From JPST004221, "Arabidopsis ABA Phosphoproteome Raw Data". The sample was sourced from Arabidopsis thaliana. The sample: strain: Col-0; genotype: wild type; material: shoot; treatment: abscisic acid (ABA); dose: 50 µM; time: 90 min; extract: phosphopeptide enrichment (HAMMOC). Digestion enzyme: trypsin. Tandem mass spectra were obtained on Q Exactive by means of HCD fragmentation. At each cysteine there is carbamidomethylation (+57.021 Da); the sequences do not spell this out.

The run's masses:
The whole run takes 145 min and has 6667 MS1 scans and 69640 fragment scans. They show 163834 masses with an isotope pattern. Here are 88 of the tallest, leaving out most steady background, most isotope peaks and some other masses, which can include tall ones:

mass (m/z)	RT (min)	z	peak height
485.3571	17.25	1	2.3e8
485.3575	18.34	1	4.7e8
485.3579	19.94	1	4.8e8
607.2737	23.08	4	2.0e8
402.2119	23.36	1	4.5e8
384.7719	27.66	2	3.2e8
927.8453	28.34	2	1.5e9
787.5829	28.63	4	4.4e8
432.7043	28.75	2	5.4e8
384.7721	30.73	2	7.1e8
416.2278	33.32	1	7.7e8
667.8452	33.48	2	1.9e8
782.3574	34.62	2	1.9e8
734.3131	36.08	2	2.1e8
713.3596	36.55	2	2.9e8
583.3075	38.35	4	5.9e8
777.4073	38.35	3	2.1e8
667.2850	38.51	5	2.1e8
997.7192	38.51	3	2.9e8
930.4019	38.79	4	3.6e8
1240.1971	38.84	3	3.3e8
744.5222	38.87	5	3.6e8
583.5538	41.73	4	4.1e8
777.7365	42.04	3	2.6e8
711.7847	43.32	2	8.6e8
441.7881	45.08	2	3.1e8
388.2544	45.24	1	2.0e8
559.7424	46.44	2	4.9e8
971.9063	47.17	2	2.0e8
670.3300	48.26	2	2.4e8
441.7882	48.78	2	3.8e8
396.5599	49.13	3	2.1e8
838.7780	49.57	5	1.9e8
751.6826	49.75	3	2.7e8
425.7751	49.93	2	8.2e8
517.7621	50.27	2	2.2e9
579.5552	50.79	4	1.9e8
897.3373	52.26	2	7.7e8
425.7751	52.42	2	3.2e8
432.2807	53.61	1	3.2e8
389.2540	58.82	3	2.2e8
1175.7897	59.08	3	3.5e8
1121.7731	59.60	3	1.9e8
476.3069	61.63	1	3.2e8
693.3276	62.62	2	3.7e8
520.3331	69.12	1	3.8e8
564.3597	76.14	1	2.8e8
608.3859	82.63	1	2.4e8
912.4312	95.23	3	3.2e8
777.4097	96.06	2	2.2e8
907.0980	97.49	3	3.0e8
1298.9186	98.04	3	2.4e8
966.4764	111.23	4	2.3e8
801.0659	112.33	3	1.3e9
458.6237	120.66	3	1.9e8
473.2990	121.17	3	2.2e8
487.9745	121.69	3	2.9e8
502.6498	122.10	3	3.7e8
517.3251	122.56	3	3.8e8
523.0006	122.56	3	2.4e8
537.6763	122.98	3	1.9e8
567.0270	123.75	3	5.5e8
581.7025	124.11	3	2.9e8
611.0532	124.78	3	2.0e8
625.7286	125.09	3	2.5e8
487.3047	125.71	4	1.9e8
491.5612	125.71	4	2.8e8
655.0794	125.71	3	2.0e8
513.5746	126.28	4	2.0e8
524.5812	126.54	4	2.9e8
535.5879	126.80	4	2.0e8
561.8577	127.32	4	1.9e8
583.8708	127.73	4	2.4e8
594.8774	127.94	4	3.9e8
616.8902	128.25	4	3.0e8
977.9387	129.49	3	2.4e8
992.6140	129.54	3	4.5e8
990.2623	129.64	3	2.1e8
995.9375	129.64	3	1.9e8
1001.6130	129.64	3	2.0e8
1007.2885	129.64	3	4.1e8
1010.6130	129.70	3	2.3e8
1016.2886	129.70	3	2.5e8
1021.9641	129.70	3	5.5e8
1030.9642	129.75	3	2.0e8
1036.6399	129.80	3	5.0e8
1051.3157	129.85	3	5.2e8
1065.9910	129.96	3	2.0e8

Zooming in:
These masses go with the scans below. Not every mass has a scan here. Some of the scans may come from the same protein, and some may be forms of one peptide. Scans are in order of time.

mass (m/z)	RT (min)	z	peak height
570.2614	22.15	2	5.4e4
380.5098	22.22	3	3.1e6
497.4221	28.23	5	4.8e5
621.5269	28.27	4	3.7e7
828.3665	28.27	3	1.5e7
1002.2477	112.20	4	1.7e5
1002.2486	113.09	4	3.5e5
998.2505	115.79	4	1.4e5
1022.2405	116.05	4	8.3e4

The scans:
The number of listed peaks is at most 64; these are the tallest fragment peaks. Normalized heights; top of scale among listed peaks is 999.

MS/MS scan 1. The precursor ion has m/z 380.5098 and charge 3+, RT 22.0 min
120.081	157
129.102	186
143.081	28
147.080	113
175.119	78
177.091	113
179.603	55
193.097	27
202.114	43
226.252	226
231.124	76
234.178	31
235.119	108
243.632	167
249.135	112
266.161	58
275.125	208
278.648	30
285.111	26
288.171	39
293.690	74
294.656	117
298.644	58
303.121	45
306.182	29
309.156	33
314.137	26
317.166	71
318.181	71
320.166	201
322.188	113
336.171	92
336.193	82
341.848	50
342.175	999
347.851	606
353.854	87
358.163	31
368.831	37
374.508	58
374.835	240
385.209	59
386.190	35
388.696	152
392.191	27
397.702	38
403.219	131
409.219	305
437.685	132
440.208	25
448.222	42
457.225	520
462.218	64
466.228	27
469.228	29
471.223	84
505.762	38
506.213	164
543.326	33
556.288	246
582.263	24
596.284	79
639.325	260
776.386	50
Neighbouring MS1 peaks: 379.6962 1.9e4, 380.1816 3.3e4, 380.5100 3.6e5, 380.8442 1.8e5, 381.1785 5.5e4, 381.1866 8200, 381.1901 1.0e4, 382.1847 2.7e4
Ranked matches:
#1 KHHT[Phospho]FSFR	99%
Source protein: Dormancy-associated protein homolog 3 (At1g56220, Q8LD26)
Peak annotations: precursor-H3PO4 3+ 347.851, y7-H3PO4 2+ 457.225, y3 409.219, y5-H3PO4 639.325, y4 556.288, precursor-NH3 3+ 374.835, internal HH 275.125, y5-H3PO4 2+ 320.166, b4-H3PO4 2+ 243.632, y7 2+ 506.213, F immonium 120.081, y6-H3PO4 2+ 388.696, y6 2+ 437.685, b3 403.219, y2 322.188, b2-NH3 249.135, y1 175.119, b5-H3PO4 2+ 317.166, b3-H2O 385.209, precursor-H2O 3+ 374.508, b2 266.161, y6-H3PO4 776.386, b3 2+ 202.114, b3-NH3 386.190, y4 2+ 278.648, y3-NH3 392.191

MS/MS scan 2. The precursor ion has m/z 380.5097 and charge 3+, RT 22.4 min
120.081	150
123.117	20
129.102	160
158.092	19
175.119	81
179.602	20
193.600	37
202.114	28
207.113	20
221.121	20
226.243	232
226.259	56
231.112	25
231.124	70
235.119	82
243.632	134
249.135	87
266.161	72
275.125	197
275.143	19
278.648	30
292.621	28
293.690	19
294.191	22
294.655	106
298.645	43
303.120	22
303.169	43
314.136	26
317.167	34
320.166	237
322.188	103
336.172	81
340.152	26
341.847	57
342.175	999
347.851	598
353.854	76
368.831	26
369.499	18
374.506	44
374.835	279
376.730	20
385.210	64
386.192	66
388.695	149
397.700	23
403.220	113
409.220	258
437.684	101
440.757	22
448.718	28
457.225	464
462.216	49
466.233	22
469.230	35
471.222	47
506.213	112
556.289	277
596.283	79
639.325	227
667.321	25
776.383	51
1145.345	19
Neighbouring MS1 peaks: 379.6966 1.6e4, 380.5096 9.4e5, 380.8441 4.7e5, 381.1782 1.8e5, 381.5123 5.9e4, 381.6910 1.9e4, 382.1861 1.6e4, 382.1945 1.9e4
The same precursor as scan 1 and at about the same time. Recurring here: that scan's b3 2+, y1, y2, y3, y4, y4 2+, y6 2+ and y7 2+.
Ranked matches:
#1 KHHT[Phospho]FSFR	99%
Source protein: Dormancy-associated protein homolog 3 (At1g56220, Q8LD26)
Peak annotations: precursor-H3PO4 3+ 347.851, y7-H3PO4 2+ 457.225, precursor-NH3 3+ 374.835, y4 556.289, y3 409.220, y5-H3PO4 2+ 320.166, y5-H3PO4 639.325, internal HH 275.125, F immonium 120.081, y6-H3PO4 2+ 388.695, b4-H3PO4 2+ 243.632, b3 403.220, y7 2+ 506.213, y2 322.188, y6 2+ 437.684, b2-NH3 249.135, y1 175.119, b2 266.161, b3-NH3 386.192, b3-H2O 385.210, y6-H3PO4 776.383, precursor-H2O 3+ 374.506, b3-NH3 2+ 193.600, b5-H3PO4 2+ 317.167, y4 2+ 278.648, b3 2+ 202.114, b4 2+ 292.621, y1-NH3 158.092

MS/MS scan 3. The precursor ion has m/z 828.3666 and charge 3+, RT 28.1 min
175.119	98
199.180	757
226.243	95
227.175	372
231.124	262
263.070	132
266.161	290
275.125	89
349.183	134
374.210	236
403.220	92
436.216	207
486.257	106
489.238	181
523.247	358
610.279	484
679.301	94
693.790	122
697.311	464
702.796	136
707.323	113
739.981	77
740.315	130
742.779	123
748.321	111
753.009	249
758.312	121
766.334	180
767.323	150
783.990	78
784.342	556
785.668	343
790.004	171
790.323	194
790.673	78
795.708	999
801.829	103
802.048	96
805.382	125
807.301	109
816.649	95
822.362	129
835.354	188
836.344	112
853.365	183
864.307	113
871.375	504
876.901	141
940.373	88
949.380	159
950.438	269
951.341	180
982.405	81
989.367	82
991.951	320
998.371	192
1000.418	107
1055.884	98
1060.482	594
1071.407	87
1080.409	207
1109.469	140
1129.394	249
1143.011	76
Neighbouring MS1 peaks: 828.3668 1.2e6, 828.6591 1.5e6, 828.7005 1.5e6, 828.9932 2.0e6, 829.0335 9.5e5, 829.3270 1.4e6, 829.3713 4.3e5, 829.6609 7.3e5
Compared with scan 1, this peptide measures about 1343.57 Da heavier. The peaks in common include that scan's b2, b3 and y1. Shifted by that mass, divided by the ion's charge: that scan's y4 2+ to 950.438 (y18 2+ here), y6 2+ to 1109.469 (y20 2+ here).
Ranked matches:
#1 KHHT[Phospho]FSFRPSSGNDQSEAGSAR	80%
#2 anything else	20%
Source protein: Dormancy-associated protein homolog 3 (At1g56220, Q8LD26), if the peptide is right
Peak annotations: precursor-H3PO4 3+ 795.708, y20-H3PO4 2+ 1060.482, y21 3+ 785.668, y19-H3PO4 2+ 991.951, b2 266.161, y18 2+ 950.438, y5 2+ 231.124, y17 2+ 876.901, y20 2+ 1109.469, y20 3+ isotope 740.315, precursor-H2O 3+ 822.362, y8 805.382, b4-H3PO4 486.257, y1 175.119, b3 403.220, y20 3+ 739.981

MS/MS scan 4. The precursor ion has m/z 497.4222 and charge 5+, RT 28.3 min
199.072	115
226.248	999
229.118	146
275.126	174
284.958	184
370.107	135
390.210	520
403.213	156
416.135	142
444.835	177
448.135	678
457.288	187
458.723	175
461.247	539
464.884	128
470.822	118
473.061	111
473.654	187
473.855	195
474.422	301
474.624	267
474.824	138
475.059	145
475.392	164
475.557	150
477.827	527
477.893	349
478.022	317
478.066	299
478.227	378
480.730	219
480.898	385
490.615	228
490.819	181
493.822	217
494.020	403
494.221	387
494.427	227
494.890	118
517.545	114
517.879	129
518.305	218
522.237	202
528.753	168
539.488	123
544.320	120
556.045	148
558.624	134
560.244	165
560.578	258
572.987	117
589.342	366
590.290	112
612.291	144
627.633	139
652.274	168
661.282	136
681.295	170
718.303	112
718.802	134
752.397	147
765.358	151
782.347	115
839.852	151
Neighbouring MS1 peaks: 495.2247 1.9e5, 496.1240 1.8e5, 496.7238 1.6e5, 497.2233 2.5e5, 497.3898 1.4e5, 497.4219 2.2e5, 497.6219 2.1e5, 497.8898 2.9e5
Ranked matches:
#1 KHHT[Phospho]FSFRPSSGNDQSEAGSAR	30%
#2 KHHTFS[Phospho]FRPSSGNDQSEAGSAR	20%
#3 KHHTFSFRPSS[Phospho]GNDQSEAGSAR	15%
#4 KHHTFSFRPS[Phospho]SGNDQSEAGSAR	15%
#5 anything else	20%
The doubt is over which residue is modified.
Source protein: Dormancy-associated protein homolog 3 (At1g56220, Q8LD26)
Peak annotations (first sequence): y5 461.247, precursor-H3PO4 5+ 477.827, y4 390.210, precursor-NH3 5+ 494.020, precursor-NH3 5+ isotope 494.221, b14 3+ isotope 560.578, precursor-H2O 5+ 493.822, b14 3+ 560.244, b14 2+ 839.852, b11 3+ 464.884, b13 2+ 782.347, y6 590.290

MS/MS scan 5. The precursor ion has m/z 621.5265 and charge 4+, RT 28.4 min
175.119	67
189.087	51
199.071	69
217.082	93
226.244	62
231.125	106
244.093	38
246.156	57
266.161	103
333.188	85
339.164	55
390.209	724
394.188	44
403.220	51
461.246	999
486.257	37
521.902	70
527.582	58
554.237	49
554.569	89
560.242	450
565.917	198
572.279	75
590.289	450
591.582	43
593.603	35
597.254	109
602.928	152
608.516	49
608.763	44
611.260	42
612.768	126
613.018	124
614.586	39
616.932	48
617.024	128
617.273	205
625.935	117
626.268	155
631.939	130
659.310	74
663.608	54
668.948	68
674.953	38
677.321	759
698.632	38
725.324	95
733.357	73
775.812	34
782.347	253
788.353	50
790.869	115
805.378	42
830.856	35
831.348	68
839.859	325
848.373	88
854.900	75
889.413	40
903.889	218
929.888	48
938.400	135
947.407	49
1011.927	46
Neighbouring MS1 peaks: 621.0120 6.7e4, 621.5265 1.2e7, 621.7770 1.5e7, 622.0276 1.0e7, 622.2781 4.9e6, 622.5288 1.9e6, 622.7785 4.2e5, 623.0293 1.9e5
Ranked matches:
#1 KHHT[Phospho]FSFRPSSGNDQSEAGSAR	30%
#2 KHHTFS[Phospho]FRPSSGNDQSEAGSAR	25%
#3 KHHTFSFRPS[Phospho]SGNDQSEAGSAR	25%
#4 KHHTFSFRPSS[Phospho]GNDQSEAGSAR	15%
The doubt is over which residue is modified.
Source protein: Dormancy-associated protein homolog 3 (At1g56220, Q8LD26)
Peak annotations (first sequence): y5 461.246, y7 677.321, y4 390.209, b14 3+ 560.242, y6 590.289, b14 2+ 839.859, b13 2+ 782.347, b15 2+ 903.889, precursor-NH3 4+ 617.273, b15 3+ 602.928, b16-H2O 2+ 938.400, b16 3+ 631.939, precursor-H2O 4+ 617.024, b14-H3PO4 2+ 790.869, y5 2+ 231.125, b2 266.161, b12 2+ 725.324, internal SE 217.082, y3 333.188, y6-H2O 572.279, b15-H3PO4 2+ 854.900, y7-H2O 659.310, b13-H3PO4 2+ 733.357, b13 3+ 521.902, internal SE-H2O 199.071, b14-NH3 2+ 831.348, y1 175.119, y2 246.156, y7 2+ 339.164, internal SE-CO 189.087, b3 403.220, y8-NH3 788.353, b16 2+ 947.407, b17 2+ 1011.927, y8-H2O 2+ 394.188, y8 805.378, internal DQ 244.093, b18 3+ 698.632, b17 3+ 674.953, b4-H3PO4 486.257, b14-H2O 2+ 830.856

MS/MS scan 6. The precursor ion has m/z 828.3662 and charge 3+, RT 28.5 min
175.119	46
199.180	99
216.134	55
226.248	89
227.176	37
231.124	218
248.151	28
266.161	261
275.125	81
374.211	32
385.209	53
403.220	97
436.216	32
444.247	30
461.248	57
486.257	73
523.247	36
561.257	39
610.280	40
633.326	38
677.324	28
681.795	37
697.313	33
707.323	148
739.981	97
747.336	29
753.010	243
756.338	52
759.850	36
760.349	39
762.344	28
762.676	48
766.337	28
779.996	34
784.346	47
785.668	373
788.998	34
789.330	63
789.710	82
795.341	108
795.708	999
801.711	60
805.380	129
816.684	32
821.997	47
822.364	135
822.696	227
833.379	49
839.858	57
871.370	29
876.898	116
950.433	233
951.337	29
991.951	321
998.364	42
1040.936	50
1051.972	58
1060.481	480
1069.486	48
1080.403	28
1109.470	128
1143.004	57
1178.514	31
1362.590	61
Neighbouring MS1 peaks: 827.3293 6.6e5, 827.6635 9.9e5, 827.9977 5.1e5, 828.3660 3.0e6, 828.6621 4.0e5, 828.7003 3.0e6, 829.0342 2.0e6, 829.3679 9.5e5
Compared with scan 1, the neutral mass is about 1343.57 Da heavier. The peaks in common include scan 1's b2, b3 and y1. Shifted by that mass, divided by the ion's charge: scan 1's y4 2+ to 950.433 (y18 2+ here), y6 2+ to 1109.470 (y20 2+ here).
Ranked matches:
#1 KHHT[Phospho]FSFRPSSGNDQSEAGSAR	98%
Source protein: Dormancy-associated protein homolog 3 (At1g56220, Q8LD26)
Peak annotations: precursor-H3PO4 3+ 795.708, y20-H3PO4 2+ 1060.481, y21 3+ 785.668, y19-H3PO4 2+ 991.951, b2 266.161, y18 2+ 950.433, precursor-NH3 3+ 822.696, y5 2+ 231.124, precursor-H2O 3+ 822.364, y8 805.380, y20 2+ 1109.470, y17 2+ 876.898, y20 3+ 739.981, b3 403.220, internal HH 275.125, b4-H3PO4 486.257, y14 1362.590, y5 461.248, b14 2+ 839.858, b3-H2O 385.209, y19 2+ 1040.936, y16 2+ 833.379, y1 175.119, y15 2+ isotope 760.349, b8 2+ 561.257, b5-H3PO4 633.326, y14 2+ 681.795, y15 2+ 759.850, y12 1178.514, b2-H2O 248.151, y7 677.324

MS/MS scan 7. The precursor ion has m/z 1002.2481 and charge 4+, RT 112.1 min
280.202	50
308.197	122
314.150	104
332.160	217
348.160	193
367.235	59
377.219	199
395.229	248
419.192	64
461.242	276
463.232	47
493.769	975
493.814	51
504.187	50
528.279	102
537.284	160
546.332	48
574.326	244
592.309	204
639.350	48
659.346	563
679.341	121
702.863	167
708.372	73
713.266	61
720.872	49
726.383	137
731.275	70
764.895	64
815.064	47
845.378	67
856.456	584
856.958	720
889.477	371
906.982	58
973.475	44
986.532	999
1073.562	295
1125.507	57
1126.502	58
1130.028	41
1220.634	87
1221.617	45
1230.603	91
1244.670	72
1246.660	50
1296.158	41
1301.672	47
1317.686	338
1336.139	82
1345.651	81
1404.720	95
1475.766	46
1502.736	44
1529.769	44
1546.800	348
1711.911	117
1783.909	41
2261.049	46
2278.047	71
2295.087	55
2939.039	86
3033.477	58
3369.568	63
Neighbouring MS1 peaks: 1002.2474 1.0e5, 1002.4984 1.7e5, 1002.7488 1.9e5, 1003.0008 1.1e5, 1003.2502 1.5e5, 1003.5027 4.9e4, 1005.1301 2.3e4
Ranked matches:
#1 SIM[Oxidation]IIKPPGYQGSSAPAS[Phospho]PAGSTPPLSPFSPPLSPFSGGK	85%
#2 anything else	15%
Source protein: Dormancy-associated protein homolog 3 (At1g56220, Q8LD26)
Peak annotations: y10 986.532, y10 2+ 493.769, y17 2+ isotope 856.958, y17 2+ 856.456, y13 2+ 659.346, y9 889.477, b15 1546.800, y13 1317.686, y11 1073.562, b4 461.242, internal PPLS 395.229, b5 574.326, internal SPF 332.160, y6 592.309, b3 348.160, y14 2+ 702.863, y11 2+ 537.284, internal PPL 308.197, y7 679.341, y17 1711.911, internal SPF-H2O 314.150, y11-H2O 2+ 528.279, y14 1404.720, y25 2+ 1230.603, y12 1220.634, b27-H2O 2+ 1336.139, b11 1244.670, b23-NH3 2278.047, internal SPFS 419.192, b15-H2O 2+ 764.895, y18 2+ 906.982, b23 2295.087, internal PAS[Phospho]PA 504.187, a5 546.332, internal PPLSPF 639.350, b14 1475.766, b15-NH3 1529.769, b27-H3PO4 2+ 1296.158, b18-H3PO4 1783.909

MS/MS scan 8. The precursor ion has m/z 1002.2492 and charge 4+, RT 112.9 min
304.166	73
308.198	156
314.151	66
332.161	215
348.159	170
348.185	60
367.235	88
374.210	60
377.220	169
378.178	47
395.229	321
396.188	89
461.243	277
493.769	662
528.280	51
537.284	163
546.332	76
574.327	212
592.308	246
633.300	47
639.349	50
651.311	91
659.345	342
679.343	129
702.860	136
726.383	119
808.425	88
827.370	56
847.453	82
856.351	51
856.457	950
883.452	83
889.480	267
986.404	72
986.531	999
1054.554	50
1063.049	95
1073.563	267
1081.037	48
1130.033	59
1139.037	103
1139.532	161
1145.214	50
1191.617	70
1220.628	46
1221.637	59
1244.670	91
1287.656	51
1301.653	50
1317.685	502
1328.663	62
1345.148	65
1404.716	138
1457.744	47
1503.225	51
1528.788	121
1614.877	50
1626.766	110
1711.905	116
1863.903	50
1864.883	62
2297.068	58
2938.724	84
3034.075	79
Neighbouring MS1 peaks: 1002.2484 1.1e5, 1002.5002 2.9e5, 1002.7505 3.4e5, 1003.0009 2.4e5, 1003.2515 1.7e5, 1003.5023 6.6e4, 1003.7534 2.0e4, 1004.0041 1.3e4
Ranked matches:
#1 SIM[Oxidation]IIKPPGYQGS[Phospho]SAPASPAGSTPPLSPFSPPLSPFSGGK	50%
#2 SIM[Oxidation]IIKPPGYQGSS[Phospho]APASPAGSTPPLSPFSPPLSPFSGGK	25%
#3 SIM[Oxidation]IIKPPGYQGSSAPAS[Phospho]PAGSTPPLSPFSPPLSPFSGGK	15%
The doubt is over which residue is modified.
Source protein: Dormancy-associated protein homolog 3 (At1g56220, Q8LD26)
Peak annotations (first sequence): y10 986.531, y17 2+ 856.457, y10 2+ 493.769, y13 1317.685, y13 2+ 659.345, internal PPLS 395.229, b4 461.243, y9 889.480, y11 1073.563, y6 592.308, internal SPF 332.161, b5 574.327, b3 348.159, y11 2+ 537.284, b23-NH3 2+ 1139.532, internal PPL 308.198, y14 1404.716, y14 2+ 702.860, y7 679.343, b15-H3PO4 1528.788, y17 1711.905, b15 1626.766, b23-H2O 2+ 1139.037, y22 2+ 1063.049, b11 1244.670, y17-H2O 2+ 847.453, a5 546.332, internal SPF-H2O 314.151, b27 2+ 1345.148, internal IM[Oxidation]I 374.210, y4 348.185, y12 isotope 1221.637, y11-H2O 2+ 528.280, internal PPLSPF 639.349, b14-H3PO4 1457.744, y12 1220.628

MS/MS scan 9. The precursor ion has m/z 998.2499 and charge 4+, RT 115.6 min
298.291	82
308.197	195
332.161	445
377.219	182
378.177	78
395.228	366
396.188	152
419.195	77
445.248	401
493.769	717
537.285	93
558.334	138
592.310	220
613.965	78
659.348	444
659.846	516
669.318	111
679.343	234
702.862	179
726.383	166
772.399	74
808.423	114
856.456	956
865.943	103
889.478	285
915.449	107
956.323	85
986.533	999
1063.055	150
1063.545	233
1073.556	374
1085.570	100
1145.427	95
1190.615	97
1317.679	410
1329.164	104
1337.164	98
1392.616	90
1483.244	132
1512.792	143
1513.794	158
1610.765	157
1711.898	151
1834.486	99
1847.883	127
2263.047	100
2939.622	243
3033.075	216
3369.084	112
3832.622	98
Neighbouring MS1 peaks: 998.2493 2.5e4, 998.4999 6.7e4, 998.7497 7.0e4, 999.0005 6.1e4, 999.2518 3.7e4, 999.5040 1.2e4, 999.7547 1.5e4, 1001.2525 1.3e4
Relative to scan 7, this peptide measures about 15.99 Da lighter. Shared peaks include that scan's y10 2+, y11, y11 2+, y13, y13 2+, y14 2+, y17 and y17 2+. Moved by the same mass: that scan's b3 to 332.161, b4 to 445.248, b5 to 558.334.
Ranked matches:
#1 SIMIIKPPGYQGS[Phospho]SAPASPAGSTPPLSPFSPPLSPFSGGK	60%
#2 SIMIIKPPGY[Phospho]QGSSAPASPAGSTPPLSPFSPPLSPFSGGK	15%
#3 SIMIIKPPGYQGSS[Phospho]APASPAGSTPPLSPFSPPLSPFSGGK	15%
The doubt is over which residue is modified.
Source protein: Dormancy-associated protein homolog 3 (At1g56220, Q8LD26)
Peak annotations (first sequence): y10 986.533, y17 2+ 856.456, y10 2+ 493.769, y13 2+ isotope 659.846, b3 332.161, y13 2+ 659.348, y13 1317.679, b4 445.248, y11 1073.556, internal PPLS 395.228, y9 889.478, y7 679.343, y6 592.310, internal PPL 308.197, y14 2+ 702.862, b15-H3PO4 isotope 1513.794, b15 1610.765, y17 1711.898, y22 2+ 1063.055, b15-H3PO4 1512.792, b5 558.334, b18-H2O 1847.883, b27 2+ 1337.164, y25 2+ 1190.615, y11 2+ 537.285, internal SPFS 419.195

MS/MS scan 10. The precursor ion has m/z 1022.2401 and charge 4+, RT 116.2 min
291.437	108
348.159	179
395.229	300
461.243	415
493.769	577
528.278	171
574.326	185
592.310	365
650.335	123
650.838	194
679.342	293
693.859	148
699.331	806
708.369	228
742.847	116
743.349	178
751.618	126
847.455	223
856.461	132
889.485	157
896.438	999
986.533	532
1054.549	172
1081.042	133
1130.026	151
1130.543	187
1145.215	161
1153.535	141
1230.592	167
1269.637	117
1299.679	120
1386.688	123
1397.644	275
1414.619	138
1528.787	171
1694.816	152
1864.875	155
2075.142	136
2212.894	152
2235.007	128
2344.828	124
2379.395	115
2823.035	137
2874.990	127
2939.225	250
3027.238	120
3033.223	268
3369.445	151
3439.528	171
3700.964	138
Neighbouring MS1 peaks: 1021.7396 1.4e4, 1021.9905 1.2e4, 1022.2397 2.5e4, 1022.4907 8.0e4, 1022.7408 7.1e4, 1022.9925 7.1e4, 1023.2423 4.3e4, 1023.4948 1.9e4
Ranked matches:
#1 SIM[Oxidation]IIKPPGYQGS[Phospho]SAPASPAGSTPPLSPFS[Phospho]PPLSPFSGGK	30%
#2 SIM[Oxidation]IIKPPGYQGSSAPAS[Phospho]PAGSTPPLSPFS[Phospho]PPLSPFSGGK	30%
#3 SIM[Oxidation]IIKPPGYQGSS[Phospho]APASPAGSTPPLSPFS[Phospho]PPLSPFSGGK	20%
#4 anything else	20%
The doubt is over which residue is modified.
Source protein: Dormancy-associated protein homolog 3 (At1g56220, Q8LD26)
Peak annotations (first sequence): y17 2+ 896.438, y13 2+ 699.331, y10 2+ 493.769, y10 986.533, b4 461.243, y6 592.310, internal PPLS 395.229, y7 679.342, y13 1397.644, y17-H3PO4 2+ 847.455, y13-H3PO4 2+ isotope 650.838, b5 574.326, b3 348.159, y14 2+ isotope 743.349, y11-H3PO4 2+ 528.278, b15-H3PO4 1528.787, y25 2+ 1230.592, y9 889.485, b18-NH3 1864.875, y16 1694.816, y14-H3PO4 2+ 693.859, y11 1153.535, y13-H3PO4 2+ 650.335, y13-H3PO4 1299.679, y14 2+ 742.847

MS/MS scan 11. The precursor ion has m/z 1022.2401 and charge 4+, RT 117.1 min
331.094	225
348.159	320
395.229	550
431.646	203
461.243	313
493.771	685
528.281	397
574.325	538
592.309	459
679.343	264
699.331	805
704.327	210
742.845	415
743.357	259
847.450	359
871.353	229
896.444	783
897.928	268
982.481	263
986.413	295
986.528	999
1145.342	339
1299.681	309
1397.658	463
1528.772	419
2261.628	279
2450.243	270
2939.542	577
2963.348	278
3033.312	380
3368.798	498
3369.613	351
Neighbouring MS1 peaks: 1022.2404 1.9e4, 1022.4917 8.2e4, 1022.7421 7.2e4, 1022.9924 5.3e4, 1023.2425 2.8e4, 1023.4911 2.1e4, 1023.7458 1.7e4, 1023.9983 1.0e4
Ranked matches:
#1 SIM[Oxidation]IIKPPGYQGS[Phospho]SAPASPAGSTPPLSPFS[Phospho]PPLSPFSGGK	40%
#2 SIM[Oxidation]IIKPPGYQGSS[Phospho]APASPAGSTPPLSPFS[Phospho]PPLSPFSGGK	35%
#3 SIM[Oxidation]IIKPPGYQGSSAPAS[Phospho]PAGSTPPLSPFS[Phospho]PPLSPFSGGK	10%
#4 SIM[Oxidation]IIKPPGY[Phospho]QGSSAPASPAGSTPPLSPFS[Phospho]PPLSPFSGGK	5%
#5 anything else	10%
The doubt is over which residue is modified.
Source protein: Dormancy-associated protein homolog 3 (At1g56220, Q8LD26)
Peak annotations (first sequence): y10 986.528, y13 2+ 699.331, y17 2+ 896.444, y10 2+ 493.771, internal PPLS 395.229, b5 574.325, y13 1397.658, y6 592.309, b15-H3PO4 1528.772, y14 2+ 742.845, y11-H3PO4 2+ 528.281, y17-H3PO4 2+ 847.450, b3 348.159, b4 461.243, y13-H3PO4 1299.681, b17 2+ 897.928, y7 679.343

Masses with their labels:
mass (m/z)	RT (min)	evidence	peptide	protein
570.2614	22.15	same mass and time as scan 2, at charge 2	KHHT[Phospho]FSFR	At1g56220
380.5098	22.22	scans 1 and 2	KHHT[Phospho]FSFR	At1g56220
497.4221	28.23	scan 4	KHHT[Phospho]FSFRPSSGNDQSEAGSAR (site uncertain)	At1g56220
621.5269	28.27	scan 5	KHHT[Phospho]FSFRPSSGNDQSEAGSAR (site uncertain)	At1g56220
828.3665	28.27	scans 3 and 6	KHHT[Phospho]FSFRPSSGNDQSEAGSAR	At1g56220
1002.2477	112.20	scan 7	SIM[Oxidation]IIKPPGYQGSSAPAS[Phospho]PAGSTPPLSPFSPPLSPFSGGK	At1g56220
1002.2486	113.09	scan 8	SIM[Oxidation]IIKPPGYQGS[Phospho]SAPASPAGSTPPLSPFSPPLSPFSGGK (site uncertain)	At1g56220
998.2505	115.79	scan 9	SIMIIKPPGYQGS[Phospho]SAPASPAGSTPPLSPFSPPLSPFSGGK (site uncertain)	At1g56220
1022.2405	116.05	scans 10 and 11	SIM[Oxidation]IIKPPGYQGS[Phospho]SAPASPAGSTPPLSPFS[Phospho]PPLSPFSGGK (site uncertain)	At1g56220

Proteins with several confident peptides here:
- Scans 1, 2, 4, 5, 6, 7, 8, 9, 10 and 11: 3 peptides of Dormancy-associated protein homolog 3 (At1g56220, Q8LD26). These scans cover residues 26-47 and 64-103 of its 137 residues. Scan 3 may belong here too.